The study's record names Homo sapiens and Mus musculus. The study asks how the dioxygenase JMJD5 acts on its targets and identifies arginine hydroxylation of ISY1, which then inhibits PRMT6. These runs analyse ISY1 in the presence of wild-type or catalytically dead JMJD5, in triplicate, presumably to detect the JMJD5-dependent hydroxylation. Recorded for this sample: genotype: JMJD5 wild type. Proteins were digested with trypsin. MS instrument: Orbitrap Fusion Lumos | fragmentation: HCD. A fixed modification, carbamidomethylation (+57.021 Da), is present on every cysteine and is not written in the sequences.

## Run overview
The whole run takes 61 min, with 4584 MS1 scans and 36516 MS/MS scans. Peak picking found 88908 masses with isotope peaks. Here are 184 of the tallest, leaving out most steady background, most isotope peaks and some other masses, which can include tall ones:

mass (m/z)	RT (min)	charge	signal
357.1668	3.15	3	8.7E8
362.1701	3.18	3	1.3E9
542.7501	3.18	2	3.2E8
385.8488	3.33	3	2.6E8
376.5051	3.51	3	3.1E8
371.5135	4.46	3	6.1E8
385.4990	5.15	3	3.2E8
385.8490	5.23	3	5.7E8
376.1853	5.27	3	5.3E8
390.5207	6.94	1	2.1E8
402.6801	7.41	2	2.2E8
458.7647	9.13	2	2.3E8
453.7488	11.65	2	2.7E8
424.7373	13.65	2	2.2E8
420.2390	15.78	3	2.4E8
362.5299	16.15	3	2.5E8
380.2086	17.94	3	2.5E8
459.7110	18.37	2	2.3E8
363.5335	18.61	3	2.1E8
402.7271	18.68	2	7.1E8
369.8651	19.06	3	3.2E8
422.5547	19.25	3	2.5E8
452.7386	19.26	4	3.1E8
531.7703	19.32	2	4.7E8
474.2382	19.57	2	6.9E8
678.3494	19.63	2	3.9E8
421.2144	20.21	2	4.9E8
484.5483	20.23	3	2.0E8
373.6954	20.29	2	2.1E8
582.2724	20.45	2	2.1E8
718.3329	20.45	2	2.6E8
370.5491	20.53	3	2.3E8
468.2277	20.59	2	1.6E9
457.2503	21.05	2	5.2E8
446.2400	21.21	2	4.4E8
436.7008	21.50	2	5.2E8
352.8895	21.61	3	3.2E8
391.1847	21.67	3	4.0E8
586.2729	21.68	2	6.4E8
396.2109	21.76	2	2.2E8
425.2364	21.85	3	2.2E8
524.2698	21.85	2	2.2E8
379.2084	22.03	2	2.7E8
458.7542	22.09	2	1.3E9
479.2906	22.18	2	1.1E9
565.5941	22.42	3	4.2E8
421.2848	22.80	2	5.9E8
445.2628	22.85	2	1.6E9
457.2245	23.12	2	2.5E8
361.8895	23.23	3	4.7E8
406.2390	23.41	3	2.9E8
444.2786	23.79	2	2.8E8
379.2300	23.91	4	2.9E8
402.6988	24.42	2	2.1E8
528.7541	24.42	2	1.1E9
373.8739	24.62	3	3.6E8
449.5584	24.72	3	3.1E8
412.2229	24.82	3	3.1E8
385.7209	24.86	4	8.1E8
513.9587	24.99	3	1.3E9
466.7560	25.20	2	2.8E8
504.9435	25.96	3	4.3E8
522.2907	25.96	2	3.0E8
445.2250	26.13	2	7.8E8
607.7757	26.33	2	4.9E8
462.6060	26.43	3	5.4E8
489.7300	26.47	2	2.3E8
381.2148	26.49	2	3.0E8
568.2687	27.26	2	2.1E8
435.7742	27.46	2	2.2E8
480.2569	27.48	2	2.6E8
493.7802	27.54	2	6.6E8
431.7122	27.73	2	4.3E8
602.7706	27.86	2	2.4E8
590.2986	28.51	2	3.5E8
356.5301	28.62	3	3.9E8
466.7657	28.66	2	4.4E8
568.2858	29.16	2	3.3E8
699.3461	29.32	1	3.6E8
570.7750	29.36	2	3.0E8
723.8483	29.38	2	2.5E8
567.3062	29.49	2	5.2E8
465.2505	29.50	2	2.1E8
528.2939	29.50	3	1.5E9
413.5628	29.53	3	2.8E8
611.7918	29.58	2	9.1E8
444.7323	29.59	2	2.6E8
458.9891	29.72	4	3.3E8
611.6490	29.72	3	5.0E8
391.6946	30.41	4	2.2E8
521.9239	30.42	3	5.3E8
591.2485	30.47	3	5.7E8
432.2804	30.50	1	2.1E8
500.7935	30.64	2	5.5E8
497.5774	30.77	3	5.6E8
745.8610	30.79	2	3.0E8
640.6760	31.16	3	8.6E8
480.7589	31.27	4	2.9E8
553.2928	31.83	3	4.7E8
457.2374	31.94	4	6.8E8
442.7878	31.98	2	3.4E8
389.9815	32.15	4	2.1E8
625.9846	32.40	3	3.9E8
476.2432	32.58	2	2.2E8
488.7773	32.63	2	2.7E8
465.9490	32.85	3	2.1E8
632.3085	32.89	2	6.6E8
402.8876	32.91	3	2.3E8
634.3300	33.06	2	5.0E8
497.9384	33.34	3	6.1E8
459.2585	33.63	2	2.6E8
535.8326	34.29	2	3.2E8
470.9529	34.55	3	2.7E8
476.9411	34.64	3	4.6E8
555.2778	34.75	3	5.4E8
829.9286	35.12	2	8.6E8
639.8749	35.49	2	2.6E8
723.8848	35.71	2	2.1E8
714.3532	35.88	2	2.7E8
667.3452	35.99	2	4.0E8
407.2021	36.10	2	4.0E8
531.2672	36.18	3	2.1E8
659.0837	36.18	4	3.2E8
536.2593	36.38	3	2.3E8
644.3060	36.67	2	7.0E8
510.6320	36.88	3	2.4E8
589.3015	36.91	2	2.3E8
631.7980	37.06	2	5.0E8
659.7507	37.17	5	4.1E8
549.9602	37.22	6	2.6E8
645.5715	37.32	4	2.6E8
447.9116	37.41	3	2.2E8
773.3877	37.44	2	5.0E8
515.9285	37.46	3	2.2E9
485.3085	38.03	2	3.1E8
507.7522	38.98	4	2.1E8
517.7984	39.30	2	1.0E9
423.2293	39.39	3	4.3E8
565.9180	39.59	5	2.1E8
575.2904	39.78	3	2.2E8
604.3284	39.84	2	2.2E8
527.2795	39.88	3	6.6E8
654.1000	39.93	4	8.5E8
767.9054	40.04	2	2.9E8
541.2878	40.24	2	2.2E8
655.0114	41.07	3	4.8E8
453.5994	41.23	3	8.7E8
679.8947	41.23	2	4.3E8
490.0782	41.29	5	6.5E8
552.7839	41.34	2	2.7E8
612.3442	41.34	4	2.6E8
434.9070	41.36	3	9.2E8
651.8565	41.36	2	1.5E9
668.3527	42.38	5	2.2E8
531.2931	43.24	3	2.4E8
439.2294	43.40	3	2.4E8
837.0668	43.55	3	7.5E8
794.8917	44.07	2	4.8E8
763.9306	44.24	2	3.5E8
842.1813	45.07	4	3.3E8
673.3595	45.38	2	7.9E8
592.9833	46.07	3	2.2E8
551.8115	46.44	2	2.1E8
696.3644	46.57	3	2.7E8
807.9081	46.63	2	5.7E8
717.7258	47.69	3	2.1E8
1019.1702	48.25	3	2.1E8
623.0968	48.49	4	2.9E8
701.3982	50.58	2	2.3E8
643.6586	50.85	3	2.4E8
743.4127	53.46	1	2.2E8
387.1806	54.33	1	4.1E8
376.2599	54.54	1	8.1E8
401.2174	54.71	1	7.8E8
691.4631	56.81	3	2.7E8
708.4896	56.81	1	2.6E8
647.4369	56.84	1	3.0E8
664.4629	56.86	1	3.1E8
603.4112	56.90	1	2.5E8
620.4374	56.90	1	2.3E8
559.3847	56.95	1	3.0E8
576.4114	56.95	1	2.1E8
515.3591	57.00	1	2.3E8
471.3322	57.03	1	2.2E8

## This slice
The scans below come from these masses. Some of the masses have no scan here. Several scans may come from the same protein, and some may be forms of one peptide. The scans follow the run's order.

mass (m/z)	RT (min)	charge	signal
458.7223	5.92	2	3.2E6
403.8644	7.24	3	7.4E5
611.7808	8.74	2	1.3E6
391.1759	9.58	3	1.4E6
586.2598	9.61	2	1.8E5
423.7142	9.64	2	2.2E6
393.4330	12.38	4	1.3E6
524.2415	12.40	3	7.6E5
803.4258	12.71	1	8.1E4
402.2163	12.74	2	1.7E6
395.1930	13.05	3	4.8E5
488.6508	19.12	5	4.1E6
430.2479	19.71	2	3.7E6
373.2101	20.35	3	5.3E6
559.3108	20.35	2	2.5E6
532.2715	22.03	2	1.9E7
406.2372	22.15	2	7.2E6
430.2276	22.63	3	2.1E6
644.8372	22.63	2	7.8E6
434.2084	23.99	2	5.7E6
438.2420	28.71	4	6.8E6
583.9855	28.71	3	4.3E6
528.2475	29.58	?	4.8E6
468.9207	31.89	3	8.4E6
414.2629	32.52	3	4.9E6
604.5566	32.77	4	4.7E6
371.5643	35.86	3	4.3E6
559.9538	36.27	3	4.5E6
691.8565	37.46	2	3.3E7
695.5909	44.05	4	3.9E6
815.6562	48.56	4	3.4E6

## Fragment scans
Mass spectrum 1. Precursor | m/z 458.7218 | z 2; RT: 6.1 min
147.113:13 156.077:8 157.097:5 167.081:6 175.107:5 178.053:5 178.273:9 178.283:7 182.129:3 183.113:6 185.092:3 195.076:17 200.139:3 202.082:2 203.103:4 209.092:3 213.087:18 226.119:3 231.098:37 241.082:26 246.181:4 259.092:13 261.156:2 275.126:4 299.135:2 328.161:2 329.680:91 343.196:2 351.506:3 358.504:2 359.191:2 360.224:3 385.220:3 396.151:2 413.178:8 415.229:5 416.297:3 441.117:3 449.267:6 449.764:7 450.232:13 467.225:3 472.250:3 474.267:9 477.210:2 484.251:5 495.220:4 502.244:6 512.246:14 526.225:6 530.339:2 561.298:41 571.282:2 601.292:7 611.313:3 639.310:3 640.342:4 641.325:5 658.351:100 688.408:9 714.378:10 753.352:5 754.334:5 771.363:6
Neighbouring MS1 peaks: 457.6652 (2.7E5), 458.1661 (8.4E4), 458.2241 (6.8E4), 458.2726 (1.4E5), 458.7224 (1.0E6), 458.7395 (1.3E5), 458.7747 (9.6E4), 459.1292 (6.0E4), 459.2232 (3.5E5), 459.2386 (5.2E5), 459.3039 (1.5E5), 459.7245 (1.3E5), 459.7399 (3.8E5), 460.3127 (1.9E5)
Top candidate: EEPSNNVK (confidence 99%)
From: Importin subunit beta-1 (KPNB1, Q14974)
Peaks accounted for: 658.351: y6, 329.680: y6²⁺, 561.298: y5, 231.098: a2, 241.082: b2-H2O, 512.246: int PSNNV, 147.113: y1, 259.092: b2, 474.267: y4, 413.178: int PSNN, 167.081: int PS-H2O, 157.097: int PS-CO, 641.325: y6-NH3, 640.342: y6-H2O, 246.181: y2, 185.092: int PS, 360.224: y3, 343.196: y3-NH3, 299.135: int PSN, 202.082: int SN, 328.161: int NNV

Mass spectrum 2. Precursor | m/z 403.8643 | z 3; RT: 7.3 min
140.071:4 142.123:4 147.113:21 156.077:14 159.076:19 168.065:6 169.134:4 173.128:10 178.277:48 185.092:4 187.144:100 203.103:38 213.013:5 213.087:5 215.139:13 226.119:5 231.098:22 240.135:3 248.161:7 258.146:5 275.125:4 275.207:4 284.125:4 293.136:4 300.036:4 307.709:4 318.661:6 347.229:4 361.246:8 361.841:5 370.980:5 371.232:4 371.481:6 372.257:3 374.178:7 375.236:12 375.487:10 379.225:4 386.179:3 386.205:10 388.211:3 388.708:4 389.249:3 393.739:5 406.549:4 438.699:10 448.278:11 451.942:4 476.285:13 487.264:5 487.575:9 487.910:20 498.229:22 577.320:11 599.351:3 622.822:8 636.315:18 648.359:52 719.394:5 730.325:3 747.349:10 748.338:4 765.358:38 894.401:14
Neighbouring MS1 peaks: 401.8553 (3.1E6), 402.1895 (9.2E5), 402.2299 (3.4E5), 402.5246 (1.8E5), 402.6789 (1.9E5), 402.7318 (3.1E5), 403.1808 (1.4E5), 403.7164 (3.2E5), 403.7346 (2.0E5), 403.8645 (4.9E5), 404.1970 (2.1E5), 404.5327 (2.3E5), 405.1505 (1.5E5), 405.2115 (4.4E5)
Top candidate: TLTEECSNKK (confidence 99%)
From: Centlein (CNTLN, Q9NXG0)
Peaks accounted for: 187.144: a2, 765.358: y6, 498.229: y8²⁺, 147.113: y1, 636.315: y5, 894.401: y7, 215.139: b2, 476.285: y4, 438.699: y7-H2O²⁺, 747.349: y6-H2O, 374.178: y6-H2O²⁺, 318.661: y5²⁺, 748.338: y6-NH3, 275.207: y2, 389.249: y3

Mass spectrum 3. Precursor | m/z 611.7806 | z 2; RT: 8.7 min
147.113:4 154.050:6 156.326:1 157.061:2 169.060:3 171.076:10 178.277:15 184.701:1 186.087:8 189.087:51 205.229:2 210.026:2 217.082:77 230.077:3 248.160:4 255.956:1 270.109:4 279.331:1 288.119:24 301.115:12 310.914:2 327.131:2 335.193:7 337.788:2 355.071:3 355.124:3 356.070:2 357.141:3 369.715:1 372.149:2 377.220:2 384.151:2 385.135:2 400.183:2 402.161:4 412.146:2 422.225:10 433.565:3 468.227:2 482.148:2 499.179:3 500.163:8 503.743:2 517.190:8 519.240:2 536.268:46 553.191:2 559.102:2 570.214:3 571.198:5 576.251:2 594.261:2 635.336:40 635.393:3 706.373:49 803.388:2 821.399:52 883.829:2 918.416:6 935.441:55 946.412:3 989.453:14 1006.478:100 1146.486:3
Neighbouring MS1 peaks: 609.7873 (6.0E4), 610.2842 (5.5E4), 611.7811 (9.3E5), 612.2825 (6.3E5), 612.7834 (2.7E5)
Top candidate: SEANDAVNSSTK (confidence 99%)
From: Protein CASC3 (CASC3, O15234)
Peaks accounted for: 1006.478: y10, 217.082: b2, 935.441: y9, 821.399: y8, 189.087: a2, 706.373: y7, 536.268: y5, 635.336: y6, 288.119: b3, 989.453: y10-NH3, 301.115: int AND, 422.225: y4, 517.190: b5, 500.163: b5-NH3, 186.087: int AN, 335.193: y3, 918.416: y9-NH3, 571.198: b6-NH3, 402.161: b4, 270.109: b3-H2O, 147.113: y1, 248.160: y2, 499.179: b5-H2O, 230.077: int ND, 570.214: b6-H2O, 385.135: b4-NH3, 519.240: y5-NH3, 803.388: y8-H2O, 503.743: y10²⁺, 372.149: int ANDA, 384.151: b4-H2O, 468.227: y9²⁺, 400.183: int NDAV

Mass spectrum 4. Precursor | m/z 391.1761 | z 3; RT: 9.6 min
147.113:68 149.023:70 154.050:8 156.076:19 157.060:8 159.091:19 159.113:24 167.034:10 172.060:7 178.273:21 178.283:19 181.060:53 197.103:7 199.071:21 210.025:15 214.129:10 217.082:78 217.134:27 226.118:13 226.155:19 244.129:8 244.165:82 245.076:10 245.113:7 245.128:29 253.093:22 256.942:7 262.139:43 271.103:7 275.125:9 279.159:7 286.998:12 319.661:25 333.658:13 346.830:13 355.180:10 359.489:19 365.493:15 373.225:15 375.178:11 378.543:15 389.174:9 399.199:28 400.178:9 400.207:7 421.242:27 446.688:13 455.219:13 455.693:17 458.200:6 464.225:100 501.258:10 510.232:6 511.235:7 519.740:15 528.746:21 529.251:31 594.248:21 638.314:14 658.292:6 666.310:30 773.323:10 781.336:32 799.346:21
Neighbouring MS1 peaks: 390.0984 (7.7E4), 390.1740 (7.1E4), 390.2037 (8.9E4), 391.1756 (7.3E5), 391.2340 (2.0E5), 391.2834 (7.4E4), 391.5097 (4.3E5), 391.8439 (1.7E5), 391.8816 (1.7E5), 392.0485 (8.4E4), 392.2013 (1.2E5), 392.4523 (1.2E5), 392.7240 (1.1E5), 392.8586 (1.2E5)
Top candidate: DEGRWEHDK (confidence 99%)
From: Protein CASC3 (CASC3, O15234)
Peaks accounted for: 464.225: y7²⁺, 217.082: a2, 147.113: y1, 262.139: y2, 529.251: int EGRW, 399.199: y3, 528.746: y8²⁺, 159.091: immonium W, 455.693: b7²⁺, 519.740: y8-H2O²⁺, 446.688: b7-H2O²⁺, 455.219: y7-H2O²⁺, 773.323: b6, 245.076: b2, 244.129: y2-H2O, 245.113: y2-NH3, 400.207: int GRW, 510.232: y4-H2O, 458.200: b4

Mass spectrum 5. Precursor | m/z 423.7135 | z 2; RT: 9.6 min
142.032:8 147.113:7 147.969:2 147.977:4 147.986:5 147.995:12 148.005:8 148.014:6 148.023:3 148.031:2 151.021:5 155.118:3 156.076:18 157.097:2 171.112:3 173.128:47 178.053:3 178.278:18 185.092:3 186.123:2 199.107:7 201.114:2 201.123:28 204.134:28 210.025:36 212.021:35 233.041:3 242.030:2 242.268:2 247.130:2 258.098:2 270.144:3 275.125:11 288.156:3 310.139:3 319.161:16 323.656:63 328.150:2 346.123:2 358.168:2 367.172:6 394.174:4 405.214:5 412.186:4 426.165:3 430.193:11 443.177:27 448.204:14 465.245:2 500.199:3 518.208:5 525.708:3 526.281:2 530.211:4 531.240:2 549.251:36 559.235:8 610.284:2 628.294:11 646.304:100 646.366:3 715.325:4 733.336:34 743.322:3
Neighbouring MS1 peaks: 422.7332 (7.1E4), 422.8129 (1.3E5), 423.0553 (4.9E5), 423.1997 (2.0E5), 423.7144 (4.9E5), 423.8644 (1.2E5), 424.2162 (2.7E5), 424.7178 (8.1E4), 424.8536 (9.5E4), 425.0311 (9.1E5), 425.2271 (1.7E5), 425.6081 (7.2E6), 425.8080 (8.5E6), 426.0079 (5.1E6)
Top candidate: ISPTEDGK (confidence 99%)
From: Centlein (CNTLN, Q9NXG0)
Peaks accounted for: 646.304: y6, 323.656: y6²⁺, 173.128: a2, 549.251: y5, 733.336: y7, 204.134: y2, 201.123: b2, 443.177: int PTED, 319.161: y3, 448.204: y4, 628.294: y6-H2O, 430.193: y4-H2O, 147.113: y1, 199.107: int PT, 367.172: y7²⁺, 715.325: y7-H2O, 171.112: int PT-CO, 310.139: int PTE-H2O, 500.199: int PTEDG, 185.092: int SP, 157.097: int SP-CO, 328.150: int PTE, 358.168: y7-H2O²⁺, 186.123: y2-H2O, 531.240: y5-H2O, 346.123: int TED

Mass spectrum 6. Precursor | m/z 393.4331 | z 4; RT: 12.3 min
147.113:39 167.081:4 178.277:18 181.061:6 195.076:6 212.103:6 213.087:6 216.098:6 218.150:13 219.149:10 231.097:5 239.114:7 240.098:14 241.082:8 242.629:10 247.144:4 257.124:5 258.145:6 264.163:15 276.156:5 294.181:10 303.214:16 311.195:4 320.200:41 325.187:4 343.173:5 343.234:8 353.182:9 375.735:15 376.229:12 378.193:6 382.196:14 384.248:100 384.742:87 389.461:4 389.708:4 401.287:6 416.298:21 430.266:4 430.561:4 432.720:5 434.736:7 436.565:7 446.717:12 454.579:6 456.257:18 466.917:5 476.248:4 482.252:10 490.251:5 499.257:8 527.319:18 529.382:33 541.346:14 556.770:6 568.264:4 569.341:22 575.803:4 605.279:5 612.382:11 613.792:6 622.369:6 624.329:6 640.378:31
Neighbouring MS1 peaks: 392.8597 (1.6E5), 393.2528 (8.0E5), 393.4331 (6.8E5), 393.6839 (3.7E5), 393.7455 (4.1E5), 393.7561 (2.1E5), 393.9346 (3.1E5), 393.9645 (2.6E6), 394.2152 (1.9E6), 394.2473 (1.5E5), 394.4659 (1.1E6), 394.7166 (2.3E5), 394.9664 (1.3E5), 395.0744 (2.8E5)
Top candidate: SQENDELRDAHEK (confidence 90%)
From: Centlein (CNTLN, Q9NXG0)
Peaks accounted for: 147.113: y1, 242.629: y4²⁺, 499.257: y8²⁺, 434.736: y7²⁺, 258.145: y2-H2O, 556.770: y9²⁺, 216.098: b2, 378.193: y6²⁺, 613.792: y10²⁺, 490.251: y8-H2O²⁺, 276.156: y2, 605.279: y10-NH3²⁺

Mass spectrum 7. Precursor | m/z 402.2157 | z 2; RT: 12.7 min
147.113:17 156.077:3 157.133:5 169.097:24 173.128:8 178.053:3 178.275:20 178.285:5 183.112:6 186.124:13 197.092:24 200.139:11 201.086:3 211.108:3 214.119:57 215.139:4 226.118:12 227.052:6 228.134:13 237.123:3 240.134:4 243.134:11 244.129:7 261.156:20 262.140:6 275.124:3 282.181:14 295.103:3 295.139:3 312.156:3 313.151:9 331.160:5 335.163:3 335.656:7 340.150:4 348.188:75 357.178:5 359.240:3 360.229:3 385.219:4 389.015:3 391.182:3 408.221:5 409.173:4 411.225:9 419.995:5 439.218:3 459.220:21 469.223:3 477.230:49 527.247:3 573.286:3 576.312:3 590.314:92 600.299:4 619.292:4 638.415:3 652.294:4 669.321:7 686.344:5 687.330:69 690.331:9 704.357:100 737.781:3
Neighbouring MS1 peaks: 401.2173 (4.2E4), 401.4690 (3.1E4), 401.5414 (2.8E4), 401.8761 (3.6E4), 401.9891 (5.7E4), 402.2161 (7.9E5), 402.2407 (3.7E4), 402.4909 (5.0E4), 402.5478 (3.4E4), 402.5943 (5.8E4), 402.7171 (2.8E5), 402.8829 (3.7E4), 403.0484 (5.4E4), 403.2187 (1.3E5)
Top candidate: VNLESNK (confidence 99%)
From: Centlein (CNTLN, Q9NXG0)
Peaks accounted for: 704.357: y6, 590.314: y5, 348.188: y3, 687.330: y6-NH3, 214.119: b2, 477.230: y4, 197.092: b2-NH3, 459.220: y4-H2O, 261.156: y2, 147.113: y1, 186.124: a2, 228.134: int NL, 200.139: int NL-CO, 243.134: int LE, 244.129: y2-NH3, 331.160: y3-NH3, 357.178: int NLE, 686.344: y6-H2O, 215.139: int LE-CO, 573.286: y5-NH3, 439.218: b4-NH3

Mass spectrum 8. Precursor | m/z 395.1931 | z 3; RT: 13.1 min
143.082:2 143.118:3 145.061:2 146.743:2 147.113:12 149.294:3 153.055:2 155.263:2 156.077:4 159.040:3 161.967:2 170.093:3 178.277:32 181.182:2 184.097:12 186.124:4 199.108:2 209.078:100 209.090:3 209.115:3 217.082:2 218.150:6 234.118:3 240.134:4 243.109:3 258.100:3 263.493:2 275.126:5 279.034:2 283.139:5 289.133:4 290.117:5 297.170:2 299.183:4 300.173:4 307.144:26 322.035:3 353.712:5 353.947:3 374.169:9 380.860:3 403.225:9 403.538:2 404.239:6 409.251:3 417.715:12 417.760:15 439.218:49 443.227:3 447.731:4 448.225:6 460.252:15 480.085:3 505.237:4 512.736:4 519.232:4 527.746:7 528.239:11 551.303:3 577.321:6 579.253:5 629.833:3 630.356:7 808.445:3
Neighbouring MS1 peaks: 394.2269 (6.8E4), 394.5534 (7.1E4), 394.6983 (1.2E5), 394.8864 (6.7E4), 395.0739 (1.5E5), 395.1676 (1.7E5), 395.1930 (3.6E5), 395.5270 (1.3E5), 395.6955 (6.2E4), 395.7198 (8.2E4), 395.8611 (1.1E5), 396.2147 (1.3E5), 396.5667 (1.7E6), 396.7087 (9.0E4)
Top candidate: [Carbamyl]-VRSGRYDCK (confidence 85%)
From: Centlein (CNTLN, Q9NXG0)
Peaks accounted for: 439.218: b7²⁺, 307.144: y2, 147.113: y1, 290.117: y2-NH3, 512.736: y8-NH3²⁺, 519.232: b8²⁺, 289.133: y2-H2O, 300.173: b5²⁺, 299.183: b2, 143.082: b1

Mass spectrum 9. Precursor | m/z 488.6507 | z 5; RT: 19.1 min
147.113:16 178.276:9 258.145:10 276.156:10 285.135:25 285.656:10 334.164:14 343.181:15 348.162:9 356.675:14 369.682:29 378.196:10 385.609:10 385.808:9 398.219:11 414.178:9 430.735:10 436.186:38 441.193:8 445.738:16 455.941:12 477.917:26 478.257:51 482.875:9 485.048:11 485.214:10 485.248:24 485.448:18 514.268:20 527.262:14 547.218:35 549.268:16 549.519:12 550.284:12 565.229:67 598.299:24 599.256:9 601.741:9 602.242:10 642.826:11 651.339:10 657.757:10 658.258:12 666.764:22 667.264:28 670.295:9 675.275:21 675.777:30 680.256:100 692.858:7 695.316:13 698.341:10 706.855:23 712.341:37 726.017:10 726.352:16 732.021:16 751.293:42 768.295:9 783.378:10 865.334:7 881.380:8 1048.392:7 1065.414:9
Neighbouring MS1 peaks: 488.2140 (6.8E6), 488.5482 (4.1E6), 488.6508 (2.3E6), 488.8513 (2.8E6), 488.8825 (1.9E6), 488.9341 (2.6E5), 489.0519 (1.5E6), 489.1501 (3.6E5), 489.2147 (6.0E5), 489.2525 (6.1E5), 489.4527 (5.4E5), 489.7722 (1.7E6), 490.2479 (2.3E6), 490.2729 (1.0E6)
Top candidate: EGRAGFRPVEAGGQHGGRSGETVK (confidence 90%)
From: Protein CASC3 (CASC3, O15234)
Peaks accounted for: 598.299: y12-NH3²⁺, 485.248: precursor-NH3⁵⁺, 706.855: b14²⁺, 514.268: y10²⁺, 485.448: precursor-NH3⁵⁺ iso1, 147.113: y1, 445.738: y9²⁺, 726.352: y15-H2O²⁺, 732.021: b22³⁺, 343.181: y10³⁺, 550.284: b10²⁺, 642.826: b13²⁺, 485.048: precursor-H2O⁵⁺, 258.145: y5-H2O²⁺, 698.341: b21³⁺
Likely co-fragmented peptide: IFHEANADECEK/3 at m/z 488.21, with 276.156: y2, 398.219: b3, 436.186: y3, 527.262: b4, 565.229: y4, 680.256: y5, 712.341: b6, 751.293: y6, 783.378: b7, 865.334: y7, 1065.414: y9

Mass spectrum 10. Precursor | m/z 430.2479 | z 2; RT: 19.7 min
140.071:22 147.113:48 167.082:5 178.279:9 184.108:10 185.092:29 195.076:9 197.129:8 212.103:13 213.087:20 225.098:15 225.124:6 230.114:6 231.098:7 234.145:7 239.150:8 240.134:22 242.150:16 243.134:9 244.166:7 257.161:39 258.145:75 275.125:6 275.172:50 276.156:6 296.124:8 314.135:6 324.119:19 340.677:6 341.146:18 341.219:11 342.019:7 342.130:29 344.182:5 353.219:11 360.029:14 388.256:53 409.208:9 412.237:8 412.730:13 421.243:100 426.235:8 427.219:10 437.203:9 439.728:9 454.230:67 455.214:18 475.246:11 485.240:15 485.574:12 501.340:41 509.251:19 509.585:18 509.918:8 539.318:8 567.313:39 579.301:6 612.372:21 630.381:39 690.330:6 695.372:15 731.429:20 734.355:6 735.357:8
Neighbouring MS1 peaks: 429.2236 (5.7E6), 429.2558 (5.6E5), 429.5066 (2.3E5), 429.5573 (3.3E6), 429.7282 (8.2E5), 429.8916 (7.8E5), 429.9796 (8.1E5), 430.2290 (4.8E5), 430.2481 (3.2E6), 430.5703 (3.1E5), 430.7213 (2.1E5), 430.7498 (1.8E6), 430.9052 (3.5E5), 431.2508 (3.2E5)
Top candidate: QTELIQK (confidence 99%)
From: Centlein (CNTLN, Q9NXG0)
Peaks accounted for: 421.243: precursor-H2O²⁺, 258.145: y2-NH3, 454.230: b4-H2O, 388.256: y3, 275.172: y2, 147.113: y1, 501.340: y4, 567.313: b5-H2O, 257.161: y2-H2O, 630.381: y5, 342.130: b3-NH3, 612.372: y5-H2O, 213.087: b2-NH3, 731.429: y6, 341.146: b3-H2O, 455.214: b4-NH3, 242.150: int IQ, 695.372: b6-H2O, 212.103: b2-H2O, 243.134: int EL, 231.098: int TE, 230.114: b2, 225.124: int EL-H2O, 344.182: int TEL

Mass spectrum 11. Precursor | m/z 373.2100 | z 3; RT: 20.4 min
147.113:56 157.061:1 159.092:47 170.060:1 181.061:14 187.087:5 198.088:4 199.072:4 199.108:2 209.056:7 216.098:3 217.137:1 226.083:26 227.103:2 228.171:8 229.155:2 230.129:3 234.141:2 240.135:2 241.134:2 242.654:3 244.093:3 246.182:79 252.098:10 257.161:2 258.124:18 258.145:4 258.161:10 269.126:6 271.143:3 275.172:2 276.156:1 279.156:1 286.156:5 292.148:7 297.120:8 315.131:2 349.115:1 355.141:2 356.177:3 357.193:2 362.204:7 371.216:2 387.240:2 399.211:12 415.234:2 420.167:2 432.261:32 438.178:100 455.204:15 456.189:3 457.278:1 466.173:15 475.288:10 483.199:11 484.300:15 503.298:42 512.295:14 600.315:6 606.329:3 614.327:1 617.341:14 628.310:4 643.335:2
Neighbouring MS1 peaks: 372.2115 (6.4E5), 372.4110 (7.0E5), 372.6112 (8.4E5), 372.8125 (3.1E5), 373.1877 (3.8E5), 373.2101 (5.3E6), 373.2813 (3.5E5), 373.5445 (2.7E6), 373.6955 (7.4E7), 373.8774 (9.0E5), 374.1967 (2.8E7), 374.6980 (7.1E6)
Top candidate: ARGNIMLSQK (confidence 99%)
From: Peroxisomal multifunctional enzyme type 2 (HSD17B4, P51659)
Peaks accounted for: 147.113: y1, 484.300: a5, 512.295: b5, 399.211: b4, 475.288: y4, 362.204: y3, 258.145: y2-NH3, 606.329: y5, 371.216: a4, 643.335: b6, 257.161: y2-H2O, 275.172: y2, 457.278: y4-H2O

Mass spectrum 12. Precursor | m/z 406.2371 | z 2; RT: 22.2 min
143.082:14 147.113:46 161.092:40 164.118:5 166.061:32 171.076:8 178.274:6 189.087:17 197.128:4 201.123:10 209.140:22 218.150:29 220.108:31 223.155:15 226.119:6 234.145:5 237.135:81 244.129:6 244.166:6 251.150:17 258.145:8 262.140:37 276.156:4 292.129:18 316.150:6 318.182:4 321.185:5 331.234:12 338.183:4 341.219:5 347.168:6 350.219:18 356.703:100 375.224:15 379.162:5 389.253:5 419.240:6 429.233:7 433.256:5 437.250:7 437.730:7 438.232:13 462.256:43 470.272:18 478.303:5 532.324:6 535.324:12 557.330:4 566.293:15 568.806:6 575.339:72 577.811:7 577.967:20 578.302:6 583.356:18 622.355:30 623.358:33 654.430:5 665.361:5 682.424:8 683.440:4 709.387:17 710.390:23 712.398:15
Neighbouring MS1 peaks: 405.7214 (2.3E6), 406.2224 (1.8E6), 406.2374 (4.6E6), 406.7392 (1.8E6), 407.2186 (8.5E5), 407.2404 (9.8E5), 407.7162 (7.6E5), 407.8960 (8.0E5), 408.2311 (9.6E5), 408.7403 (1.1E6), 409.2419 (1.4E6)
Top candidate: VHISIDK (confidence 99%)
From: Centlein (CNTLN, Q9NXG0)
Peaks accounted for: 356.703: y6²⁺, 237.135: b2, 575.339: y5, 147.113: y1, 462.256: y4, 262.140: y2, 209.140: a2, 350.219: b3, 251.150: int HI, 712.398: y6, 375.224: y3, 223.155: int HI-CO, 201.123: int IS, 429.233: int ISID, 437.250: b4, 244.129: y2-H2O, 419.240: b4-H2O, 316.150: int SID, 532.324: b5-H2O, 665.361: b6, 557.330: y5-H2O, 338.183: int HIS

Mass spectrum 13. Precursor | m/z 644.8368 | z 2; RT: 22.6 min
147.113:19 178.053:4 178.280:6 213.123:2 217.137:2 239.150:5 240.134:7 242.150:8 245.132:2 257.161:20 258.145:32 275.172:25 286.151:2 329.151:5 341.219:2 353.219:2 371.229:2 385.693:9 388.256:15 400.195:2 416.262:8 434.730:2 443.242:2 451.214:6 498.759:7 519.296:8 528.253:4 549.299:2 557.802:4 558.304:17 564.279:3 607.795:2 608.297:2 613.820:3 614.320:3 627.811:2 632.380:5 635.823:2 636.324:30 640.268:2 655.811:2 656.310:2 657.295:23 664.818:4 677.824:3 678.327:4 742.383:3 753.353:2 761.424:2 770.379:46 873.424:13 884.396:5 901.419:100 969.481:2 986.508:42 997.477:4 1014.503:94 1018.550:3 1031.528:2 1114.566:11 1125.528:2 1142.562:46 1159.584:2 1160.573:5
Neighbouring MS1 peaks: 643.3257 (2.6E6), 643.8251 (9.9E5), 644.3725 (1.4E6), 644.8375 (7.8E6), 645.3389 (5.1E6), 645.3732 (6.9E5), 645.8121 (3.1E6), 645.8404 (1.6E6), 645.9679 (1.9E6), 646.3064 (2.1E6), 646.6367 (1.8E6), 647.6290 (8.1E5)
Top candidate: RENQELMIQK (confidence 99%)
From: Centlein (CNTLN, Q9NXG0)
Peaks accounted for: 901.419: b7, 1014.503: b8, 770.379: b6, 1142.562: b9, 986.508: a8, 258.145: y2-NH3, 636.324: precursor-NH3²⁺, 275.172: y2, 657.295: b5, 257.161: y2-H2O, 147.113: y1, 388.256: y3, 873.424: a7, 1114.566: y9-H2O, 385.693: b6²⁺, 519.296: y4, 242.150: int IQ, 451.214: b7²⁺, 884.396: b7-NH3, 329.151: b5²⁺, 632.380: y5, 528.253: b4, 997.477: b8-NH3, 742.383: a6, 245.132: int LM, 217.137: int LM-CO, 753.353: b6-NH3, 400.195: b3, 640.268: b5-NH3, 1125.528: b9-NH3, 286.151: b2, 761.424: y6, 371.229: y3-NH3

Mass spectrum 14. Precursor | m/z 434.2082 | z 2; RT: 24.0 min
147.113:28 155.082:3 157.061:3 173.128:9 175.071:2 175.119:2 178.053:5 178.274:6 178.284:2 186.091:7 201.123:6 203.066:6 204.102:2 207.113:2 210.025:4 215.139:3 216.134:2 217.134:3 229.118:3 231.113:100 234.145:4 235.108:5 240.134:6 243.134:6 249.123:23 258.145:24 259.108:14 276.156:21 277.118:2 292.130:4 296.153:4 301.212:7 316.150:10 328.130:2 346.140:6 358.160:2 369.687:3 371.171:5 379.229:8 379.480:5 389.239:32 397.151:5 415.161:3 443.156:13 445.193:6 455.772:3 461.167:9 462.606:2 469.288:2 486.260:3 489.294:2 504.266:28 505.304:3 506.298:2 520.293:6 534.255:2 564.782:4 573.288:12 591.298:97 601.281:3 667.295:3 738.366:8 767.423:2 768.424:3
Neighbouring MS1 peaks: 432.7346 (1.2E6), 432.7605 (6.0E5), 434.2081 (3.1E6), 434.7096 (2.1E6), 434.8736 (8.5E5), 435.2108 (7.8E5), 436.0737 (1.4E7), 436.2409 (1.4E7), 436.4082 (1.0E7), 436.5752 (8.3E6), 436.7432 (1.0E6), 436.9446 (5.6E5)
Top candidate: EFSDLEK (confidence 95%)
From: Centlein (CNTLN, Q9NXG0)
Peaks accounted for: 591.298: y5, 389.239: y3, 147.113: y1, 504.266: y4, 258.145: y2-H2O, 249.123: a2, 276.156: y2, 259.108: b2-H2O, 573.288: y5-H2O, 316.150: int SDL, 461.167: b4-H2O, 738.366: y6, 243.134: int LE, 201.123: int DL-CO, 346.140: b3-H2O, 203.066: int SD, 445.193: int SDLE, 235.108: int FS, 296.153: y5²⁺, 486.260: y4-H2O, 369.687: y6²⁺, 229.118: int DL, 215.139: int LE-CO, 207.113: int FS-CO, 358.160: int DLE, 175.071: int SD-CO, 277.118: b2

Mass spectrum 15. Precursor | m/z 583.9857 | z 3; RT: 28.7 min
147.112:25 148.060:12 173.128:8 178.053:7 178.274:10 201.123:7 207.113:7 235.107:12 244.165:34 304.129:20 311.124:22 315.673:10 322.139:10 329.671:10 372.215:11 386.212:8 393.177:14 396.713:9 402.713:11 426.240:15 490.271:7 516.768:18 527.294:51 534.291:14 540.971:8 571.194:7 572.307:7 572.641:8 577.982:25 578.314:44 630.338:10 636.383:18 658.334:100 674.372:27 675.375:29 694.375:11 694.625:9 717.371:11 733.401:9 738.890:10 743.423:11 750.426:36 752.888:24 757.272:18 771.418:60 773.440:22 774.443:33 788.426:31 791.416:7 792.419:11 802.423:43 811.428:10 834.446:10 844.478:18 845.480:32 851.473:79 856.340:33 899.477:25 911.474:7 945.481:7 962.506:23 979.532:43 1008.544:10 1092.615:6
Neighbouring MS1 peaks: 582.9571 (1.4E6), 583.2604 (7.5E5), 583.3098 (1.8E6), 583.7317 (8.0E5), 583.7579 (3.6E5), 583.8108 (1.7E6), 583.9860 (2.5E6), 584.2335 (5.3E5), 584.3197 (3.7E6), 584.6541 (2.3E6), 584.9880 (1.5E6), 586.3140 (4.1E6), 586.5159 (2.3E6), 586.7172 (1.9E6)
Top candidate: ERLQMLQTNYRAVK (confidence 98%)
From: Centlein (CNTLN, Q9NXG0)
Peaks accounted for: 658.334: b5, 851.473: y7, 771.418: b6, 527.294: b4, 578.314: precursor-NH3³⁺, 979.532: y8, 802.423: b13²⁺, 750.426: y6, 899.477: b7, 147.112: y1, 577.982: precursor-H2O³⁺, 752.888: b12²⁺, 962.506: y8-NH3, 636.383: y5, 426.240: y7²⁺, 717.371: b11²⁺, 743.423: a6, 834.446: y7-NH3, 329.671: b5²⁺, 630.338: a5, 733.401: y6-NH3, 540.971: y13³⁺, 386.212: b6²⁺, 490.271: y8²⁺, 1092.615: y9
Likely co-fragmented peptide: ASYAVSETIPK/2 at m/z 583.31, with 244.165: y2, 322.139: b3, 393.177: b4, 674.372: y6, 773.440: y7, 844.478: y8

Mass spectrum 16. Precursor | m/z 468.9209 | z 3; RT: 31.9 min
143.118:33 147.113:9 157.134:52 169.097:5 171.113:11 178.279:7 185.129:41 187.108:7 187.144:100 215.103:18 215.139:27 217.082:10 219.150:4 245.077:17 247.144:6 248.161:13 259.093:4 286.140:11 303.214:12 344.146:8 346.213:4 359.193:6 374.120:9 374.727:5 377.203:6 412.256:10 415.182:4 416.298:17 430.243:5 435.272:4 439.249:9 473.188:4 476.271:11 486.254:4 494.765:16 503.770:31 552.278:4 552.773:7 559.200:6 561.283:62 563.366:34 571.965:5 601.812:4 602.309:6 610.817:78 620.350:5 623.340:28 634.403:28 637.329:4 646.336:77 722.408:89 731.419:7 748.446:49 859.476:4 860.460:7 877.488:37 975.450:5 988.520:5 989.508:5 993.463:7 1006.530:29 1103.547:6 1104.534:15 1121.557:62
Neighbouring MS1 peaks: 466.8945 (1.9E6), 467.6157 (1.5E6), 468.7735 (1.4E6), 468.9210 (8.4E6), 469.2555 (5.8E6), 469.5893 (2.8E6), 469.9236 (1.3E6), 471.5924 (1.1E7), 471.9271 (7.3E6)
Top candidate: IAVDEENAFLRK (confidence 99%)
From: Centlein (CNTLN, Q9NXG0)
Peaks accounted for: 610.817: y10²⁺, 646.336: y11²⁺, 561.283: y9²⁺, 1121.557: y9, 157.134: a2, 748.446: y6, 185.129: b2, 877.488: y7, 563.366: y4, 143.118: int AV-CO, 503.770: y8²⁺, 1006.530: y8, 634.403: y5, 215.103: int VD, 416.298: y3, 245.077: int DE, 494.765: y8-H2O²⁺, 1104.534: y9-NH3, 303.214: y2, 286.140: int AVD, 171.113: int AV, 217.082: int DE-CO, 374.120: int DEE, 439.249: y7²⁺, 147.113: y1, 344.146: int VDE, 187.108: int VD-CO, 731.419: y6-NH3, 860.460: y7-NH3, 552.773: y9-NH3²⁺, 602.309: y10-NH3²⁺, 1103.547: y9-H2O, 989.508: y8-NH3, 374.727: y6²⁺, 988.520: y8-H2O, 430.243: y7-H2O²⁺, 552.278: y9-H2O²⁺, 601.812: y10-H2O²⁺, 859.476: y7-H2O, 637.329: y11-H2O²⁺, 415.182: int AVDE, 259.093: int EE, 473.188: int VDEE
Likely co-fragmented peptide: TIVFVETK/2 at m/z 468.77, with 215.139: b2, 248.161: y2, 377.203: y3, 476.271: y4, 623.340: y5, 722.408: y6

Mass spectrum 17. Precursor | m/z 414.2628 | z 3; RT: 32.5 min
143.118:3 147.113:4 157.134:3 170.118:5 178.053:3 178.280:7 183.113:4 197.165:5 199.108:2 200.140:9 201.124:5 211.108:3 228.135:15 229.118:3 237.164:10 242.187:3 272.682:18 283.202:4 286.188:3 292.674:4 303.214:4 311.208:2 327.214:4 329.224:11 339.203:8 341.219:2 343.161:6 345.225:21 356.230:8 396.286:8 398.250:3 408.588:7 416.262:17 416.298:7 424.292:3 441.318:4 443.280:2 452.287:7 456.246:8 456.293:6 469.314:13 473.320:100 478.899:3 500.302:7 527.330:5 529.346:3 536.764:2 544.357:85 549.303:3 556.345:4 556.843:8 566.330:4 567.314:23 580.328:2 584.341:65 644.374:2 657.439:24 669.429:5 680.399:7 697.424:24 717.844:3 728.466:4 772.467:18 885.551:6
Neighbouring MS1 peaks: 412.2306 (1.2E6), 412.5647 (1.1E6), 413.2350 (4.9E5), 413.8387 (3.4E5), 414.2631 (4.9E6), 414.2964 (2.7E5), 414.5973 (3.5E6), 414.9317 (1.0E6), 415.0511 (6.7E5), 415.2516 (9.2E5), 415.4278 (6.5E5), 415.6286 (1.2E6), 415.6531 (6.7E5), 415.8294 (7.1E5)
Top candidate: KLNLDLAGLRK (confidence 99%)
From: Centlein (CNTLN, Q9NXG0)
Peaks accounted for: 473.320: y4, 544.357: y5, 584.341: b5, 657.439: y6, 697.424: b6, 567.314: b5-NH3, 772.467: y7, 272.682: y5²⁺, 228.135: int LN, 469.314: b4, 329.224: y6²⁺, 237.164: y4²⁺, 200.140: y3-NH3²⁺, 556.843: y10²⁺, 339.203: b3-NH3, 456.246: int LNLD, 356.230: b3, 500.302: y9²⁺, 408.588: precursor-NH3³⁺, 452.287: b4-NH3, 680.399: b6-NH3, 416.298: y3, 885.551: y8, 343.161: int NLD, 456.293: y4-NH3, 527.330: y5-NH3, 669.429: a6, 201.124: int LD-CO, 566.330: b5-H2O, 147.113: y1, 303.214: y2, 441.318: a4, 327.214: int GLR, 556.345: a5, 292.674: b5²⁺, 286.188: y2-NH3, 398.250: int AGLR, 242.187: b2, 229.118: int LD, 443.280: y8²⁺, 341.219: int LNL

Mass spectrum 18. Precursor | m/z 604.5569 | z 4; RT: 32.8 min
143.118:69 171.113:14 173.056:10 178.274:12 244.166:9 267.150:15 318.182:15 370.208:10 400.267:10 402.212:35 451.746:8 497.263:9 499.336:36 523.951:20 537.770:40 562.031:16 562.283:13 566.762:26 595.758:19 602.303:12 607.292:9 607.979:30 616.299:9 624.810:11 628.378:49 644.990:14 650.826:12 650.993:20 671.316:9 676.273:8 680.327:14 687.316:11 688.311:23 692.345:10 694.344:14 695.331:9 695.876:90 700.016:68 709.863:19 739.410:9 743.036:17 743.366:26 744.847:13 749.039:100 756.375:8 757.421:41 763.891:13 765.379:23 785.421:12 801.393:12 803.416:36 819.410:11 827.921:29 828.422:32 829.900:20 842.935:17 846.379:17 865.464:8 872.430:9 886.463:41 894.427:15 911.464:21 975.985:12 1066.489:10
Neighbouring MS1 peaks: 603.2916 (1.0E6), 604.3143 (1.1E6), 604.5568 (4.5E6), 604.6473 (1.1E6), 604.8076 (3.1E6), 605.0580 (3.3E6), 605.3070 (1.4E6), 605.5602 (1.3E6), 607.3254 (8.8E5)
Top candidate: GLFFEHDLRGQTQEEEVRPK (confidence 99%)
From: Protein CASC3 (CASC3, O15234)
Peaks accounted for: 749.039: y18³⁺, 143.118: a2, 700.016: y17³⁺, 628.378: y5, 757.421: y6, 886.463: y7, 499.336: y4, 607.979: y15³⁺, 765.379: b13²⁺, 911.464: y15²⁺, 523.951: y13³⁺, 829.900: b14²⁺, 650.993: y16³⁺, 846.379: b7, 842.935: y14²⁺, 562.031: y18⁴⁺, 318.182: b3, 894.427: b15²⁺, 171.113: b2, 562.283: y18⁴⁺ iso1, 785.421: y13²⁺, 975.985: y16²⁺, 650.826: b11²⁺, 692.345: b12-H2O²⁺, 370.208: y6-H2O²⁺, 400.267: y3, 244.166: y2, 739.410: y6-H2O, 756.375: b13-H2O²⁺

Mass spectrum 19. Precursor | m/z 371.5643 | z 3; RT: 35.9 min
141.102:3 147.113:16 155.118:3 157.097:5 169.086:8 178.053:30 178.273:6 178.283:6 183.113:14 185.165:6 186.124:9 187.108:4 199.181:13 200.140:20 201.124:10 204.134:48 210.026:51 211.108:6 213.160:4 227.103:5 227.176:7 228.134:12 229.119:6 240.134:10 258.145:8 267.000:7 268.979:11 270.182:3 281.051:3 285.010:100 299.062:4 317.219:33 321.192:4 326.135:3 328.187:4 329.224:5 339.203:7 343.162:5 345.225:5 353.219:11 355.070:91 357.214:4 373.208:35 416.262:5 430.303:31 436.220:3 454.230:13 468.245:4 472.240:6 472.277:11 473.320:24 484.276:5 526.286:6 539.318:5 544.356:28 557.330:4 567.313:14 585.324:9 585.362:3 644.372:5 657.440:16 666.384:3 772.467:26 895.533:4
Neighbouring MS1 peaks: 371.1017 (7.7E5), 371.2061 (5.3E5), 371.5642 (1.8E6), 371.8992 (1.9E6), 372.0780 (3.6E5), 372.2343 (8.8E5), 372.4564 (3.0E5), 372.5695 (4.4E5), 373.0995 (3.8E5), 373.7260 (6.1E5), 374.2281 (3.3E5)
Against scan 17, the neutral mass is about 128.10 Da lighter. Recurring here: that scan's y1, y4, y5, y6, y6²⁺ and y7. Moved by the same mass: scan 17's b3 to 228.134 (b2 here).
Top candidate: LNLDLAGLRK (confidence 99%)
From: Centlein (CNTLN, Q9NXG0)
Peaks accounted for: 544.356: y5, 772.467: y7, 473.320: y4, 200.140: a2, 147.113: y1, 657.440: y6, 228.134: b2, 211.108: b2-NH3, 329.224: y6²⁺

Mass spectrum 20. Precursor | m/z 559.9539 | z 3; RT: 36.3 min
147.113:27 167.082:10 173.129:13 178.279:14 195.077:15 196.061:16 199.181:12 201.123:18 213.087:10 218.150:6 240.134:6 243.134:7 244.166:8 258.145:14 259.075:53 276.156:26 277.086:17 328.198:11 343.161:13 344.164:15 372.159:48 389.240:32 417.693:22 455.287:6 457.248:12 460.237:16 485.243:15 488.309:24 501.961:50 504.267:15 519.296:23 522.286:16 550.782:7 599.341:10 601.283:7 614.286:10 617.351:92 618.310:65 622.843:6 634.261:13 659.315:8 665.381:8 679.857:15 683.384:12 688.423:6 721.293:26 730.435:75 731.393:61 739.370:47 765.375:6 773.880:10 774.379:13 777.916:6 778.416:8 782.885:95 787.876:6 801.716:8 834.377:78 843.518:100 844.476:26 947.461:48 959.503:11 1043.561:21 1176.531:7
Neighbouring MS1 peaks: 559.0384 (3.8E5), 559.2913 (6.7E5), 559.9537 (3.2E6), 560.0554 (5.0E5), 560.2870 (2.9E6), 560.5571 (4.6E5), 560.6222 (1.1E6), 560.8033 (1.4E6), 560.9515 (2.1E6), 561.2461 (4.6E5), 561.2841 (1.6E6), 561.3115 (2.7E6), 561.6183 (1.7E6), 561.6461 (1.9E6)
Top candidate: LSTRCTDLLNDLEK (confidence 99%)
From: Centlein (CNTLN, Q9NXG0)
Peaks accounted for: 782.885: y13²⁺, 834.377: b7, 618.310: b5, 731.393: y6, 947.461: b8, 739.370: y12²⁺, 389.240: y3, 147.113: y1, 276.156: y2, 844.476: y7, 417.693: b7²⁺, 201.123: b2, 504.267: y4, 258.145: y2-H2O, 173.129: a2, 774.379: y13-NH3²⁺, 343.161: int LND, 959.503: y8, 773.880: y13-H2O²⁺, 243.134: int LE, 601.283: b5-NH3

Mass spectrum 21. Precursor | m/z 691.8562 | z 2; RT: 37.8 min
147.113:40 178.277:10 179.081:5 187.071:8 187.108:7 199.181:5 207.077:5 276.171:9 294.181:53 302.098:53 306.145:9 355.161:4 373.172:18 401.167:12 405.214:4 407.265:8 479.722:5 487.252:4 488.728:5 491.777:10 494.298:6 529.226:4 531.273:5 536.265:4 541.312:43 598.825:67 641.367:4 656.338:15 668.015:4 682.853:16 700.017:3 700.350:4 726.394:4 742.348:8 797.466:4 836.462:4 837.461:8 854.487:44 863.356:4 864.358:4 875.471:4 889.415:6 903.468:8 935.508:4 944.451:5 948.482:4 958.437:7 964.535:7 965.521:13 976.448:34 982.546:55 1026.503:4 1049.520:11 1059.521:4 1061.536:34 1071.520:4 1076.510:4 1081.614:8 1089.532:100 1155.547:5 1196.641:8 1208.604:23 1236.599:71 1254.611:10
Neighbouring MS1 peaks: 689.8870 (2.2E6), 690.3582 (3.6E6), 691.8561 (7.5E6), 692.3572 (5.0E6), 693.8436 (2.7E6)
Top candidate: EGDNRYLQLFK (confidence 70%)
From: Toll-like receptor 7 (TLR7, Q9NYK1), if the peptide is right
Peaks accounted for: 1089.532: b9, 1236.599: b10, 598.825: y9²⁺, 302.098: b3, 294.181: y2, 541.312: y8²⁺, 147.113: y1, 1061.536: a9, 976.448: b8, 1208.604: a10, 682.853: precursor-H2O²⁺, 276.171: y2-H2O, 1196.641: y9, 1081.614: y8, 187.071: b2, 407.265: y3, 958.437: b8-H2O, 488.728: b8²⁺, 479.722: b8-H2O²⁺, 1071.520: b9-H2O, 405.214: int YLQ, 536.265: b9-H2O²⁺

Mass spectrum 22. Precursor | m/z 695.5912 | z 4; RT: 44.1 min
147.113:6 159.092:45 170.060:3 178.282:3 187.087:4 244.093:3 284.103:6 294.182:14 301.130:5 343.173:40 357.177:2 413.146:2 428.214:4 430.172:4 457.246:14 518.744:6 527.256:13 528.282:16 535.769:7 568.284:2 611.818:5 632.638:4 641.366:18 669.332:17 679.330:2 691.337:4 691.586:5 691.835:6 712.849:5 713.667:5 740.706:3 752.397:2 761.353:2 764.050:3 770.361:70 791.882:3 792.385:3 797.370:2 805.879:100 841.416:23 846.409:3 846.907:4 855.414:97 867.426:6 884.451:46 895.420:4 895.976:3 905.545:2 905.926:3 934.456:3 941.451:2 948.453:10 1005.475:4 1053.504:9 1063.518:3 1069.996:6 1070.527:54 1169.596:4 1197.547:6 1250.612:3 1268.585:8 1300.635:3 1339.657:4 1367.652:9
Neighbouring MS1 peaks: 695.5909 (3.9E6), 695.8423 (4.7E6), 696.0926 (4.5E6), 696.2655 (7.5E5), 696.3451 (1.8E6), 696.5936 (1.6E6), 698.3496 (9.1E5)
Top candidate: RADPQQLRQEDSDAVWNELAYFK (confidence 99%)
From: Centlein (CNTLN, Q9NXG0)
Peaks accounted for: 805.879: b14²⁺, 855.414: b15²⁺, 770.361: b13²⁺, 1070.527: y8, 884.451: y7, 159.092: immonium W, 343.173: b3, 641.366: y5, 669.332: b11²⁺, 528.282: y4, 457.246: y3, 294.182: y2, 527.256: y8-NH3²⁺, 948.453: b16²⁺, 1053.504: y8-NH3, 535.769: y8²⁺, 147.113: y1, 867.426: y7-NH3, 691.835: precursor-NH3⁴⁺ iso2, 1069.996: b18²⁺, 301.130: int WN, 611.818: b10²⁺, 691.586: precursor-NH3⁴⁺ iso1, 713.667: b18³⁺, 712.849: b12²⁺, 846.907: b15-NH3²⁺, 632.638: b16³⁺, 430.172: int WNE, 1169.596: y9, 428.214: int NELA, 691.337: precursor-NH3⁴⁺, 1005.475: b17²⁺, 846.409: b15-H2O²⁺, 244.093: int NE, 797.370: b14-NH3²⁺, 761.353: b13-H2O²⁺, 357.177: int NEL, 752.397: y6-H2O, 568.284: b5

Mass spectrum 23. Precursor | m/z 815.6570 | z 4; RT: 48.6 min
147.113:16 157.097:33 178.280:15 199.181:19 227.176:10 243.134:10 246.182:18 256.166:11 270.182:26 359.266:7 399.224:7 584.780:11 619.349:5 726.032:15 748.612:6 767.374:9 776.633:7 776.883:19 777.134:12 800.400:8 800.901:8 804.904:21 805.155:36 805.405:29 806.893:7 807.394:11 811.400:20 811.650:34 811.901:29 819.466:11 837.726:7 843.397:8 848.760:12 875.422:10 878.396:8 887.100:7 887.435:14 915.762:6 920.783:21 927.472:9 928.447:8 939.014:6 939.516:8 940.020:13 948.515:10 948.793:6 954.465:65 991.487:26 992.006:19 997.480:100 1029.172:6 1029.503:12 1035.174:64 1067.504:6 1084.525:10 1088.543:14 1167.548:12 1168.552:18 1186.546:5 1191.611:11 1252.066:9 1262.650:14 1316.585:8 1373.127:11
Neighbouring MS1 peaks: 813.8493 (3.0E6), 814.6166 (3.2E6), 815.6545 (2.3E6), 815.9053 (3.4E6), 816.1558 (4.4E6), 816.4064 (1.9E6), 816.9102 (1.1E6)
Top candidate: [Carbamyl]-LLETTDRPDGHQNNLRSSAYESLMEIVK (confidence 85%)
From: Importin subunit beta-1 (KPNB1, Q14974)
Peaks accounted for: 997.480: y26³⁺, 954.465: y25³⁺, 1035.174: y27³⁺, 811.650: precursor-NH3⁴⁺ iso1, 157.097: b1, 811.901: precursor-NH3⁴⁺ iso2, 270.182: b2, 920.783: y24³⁺, 811.400: precursor-NH3⁴⁺, 776.883: y27⁴⁺ iso1, 246.182: y2, 147.113: y1, 726.032: y19³⁺, 887.435: y23³⁺ iso1, 1088.543: y19²⁺, 777.134: y27⁴⁺ iso2, 848.760: y22³⁺, 819.466: y7, 1084.525: b9, 243.134: int LE, 948.515: y8, 927.472: y16²⁺, 843.397: b22³⁺, 359.266: y3, 887.100: y23³⁺, 776.633: y27⁴⁺, 399.224: b3, 1067.504: b9-NH3, 619.349: y5

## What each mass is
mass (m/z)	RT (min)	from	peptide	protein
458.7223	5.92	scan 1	EEPSNNVK	KPNB1
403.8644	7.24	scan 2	TLTEECSNKK	CNTLN
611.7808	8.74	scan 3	SEANDAVNSSTK	CASC3
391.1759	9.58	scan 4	DEGRWEHDK	CASC3
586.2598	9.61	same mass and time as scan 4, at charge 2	DEGRWEHDK	CASC3
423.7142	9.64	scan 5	ISPTEDGK	CNTLN
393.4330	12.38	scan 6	SQENDELRDAHEK	CNTLN
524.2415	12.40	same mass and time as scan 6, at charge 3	SQENDELRDAHEK	CNTLN
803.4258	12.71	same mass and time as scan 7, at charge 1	VNLESNK	CNTLN
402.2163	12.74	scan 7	VNLESNK	CNTLN
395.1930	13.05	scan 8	[Carbamyl]-VRSGRYDCK	CNTLN
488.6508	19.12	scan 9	EGRAGFRPVEAGGQHGGRSGETVK	CASC3
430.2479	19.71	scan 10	QTELIQK	CNTLN
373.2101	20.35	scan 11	ARGNIMLSQK	HSD17B4
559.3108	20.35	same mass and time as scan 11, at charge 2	ARGNIMLSQK	HSD17B4
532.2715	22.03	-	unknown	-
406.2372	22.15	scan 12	VHISIDK	CNTLN
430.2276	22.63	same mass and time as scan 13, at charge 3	RENQELMIQK	CNTLN
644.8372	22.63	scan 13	RENQELMIQK	CNTLN
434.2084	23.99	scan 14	EFSDLEK	CNTLN
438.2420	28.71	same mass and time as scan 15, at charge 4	ERLQMLQTNYRAVK	CNTLN
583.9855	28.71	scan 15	ERLQMLQTNYRAVK	CNTLN
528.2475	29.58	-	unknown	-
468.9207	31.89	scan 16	IAVDEENAFLRK	CNTLN
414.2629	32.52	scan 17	KLNLDLAGLRK	CNTLN
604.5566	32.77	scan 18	GLFFEHDLRGQTQEEEVRPK	CASC3
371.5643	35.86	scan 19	LNLDLAGLRK	CNTLN
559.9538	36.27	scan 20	LSTRCTDLLNDLEK	CNTLN
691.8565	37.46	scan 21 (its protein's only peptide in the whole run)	EGDNRYLQLFK (uncertain)	TLR7, if the peptide is right (rests on one peptide)
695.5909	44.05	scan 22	RADPQQLRQEDSDAVWNELAYFK	CNTLN
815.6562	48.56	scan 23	[Carbamyl]-LLETTDRPDGHQNNLRSSAYESLMEIVK	KPNB1

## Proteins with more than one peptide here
- Scans 1 and 23: 2 peptides of Importin subunit beta-1 (KPNB1, Q14974). These scans cover residues 184-191 and 510-537 of its 876 residues.
- Scans 2, 5, 6, 7, 8, 10, 12, 13, 14, 15, 16, 17, 19, 20 and 22: 15 peptides of Centlein (CNTLN, Q9NXG0). These scans cover residues 195-213, 250-263, 314-320, 549-561, 564-577, 597-629, 641-647, 814-822, 894-901, 1039-1049, 1159-1165 and 1180-1189 of its 1405 residues.
- Scans 3, 4, 9 and 18: 4 peptides of Protein CASC3 (CASC3, O15234). These scans cover residues 117-128, 186-205, 214-222 and 321-344 of its 703 residues.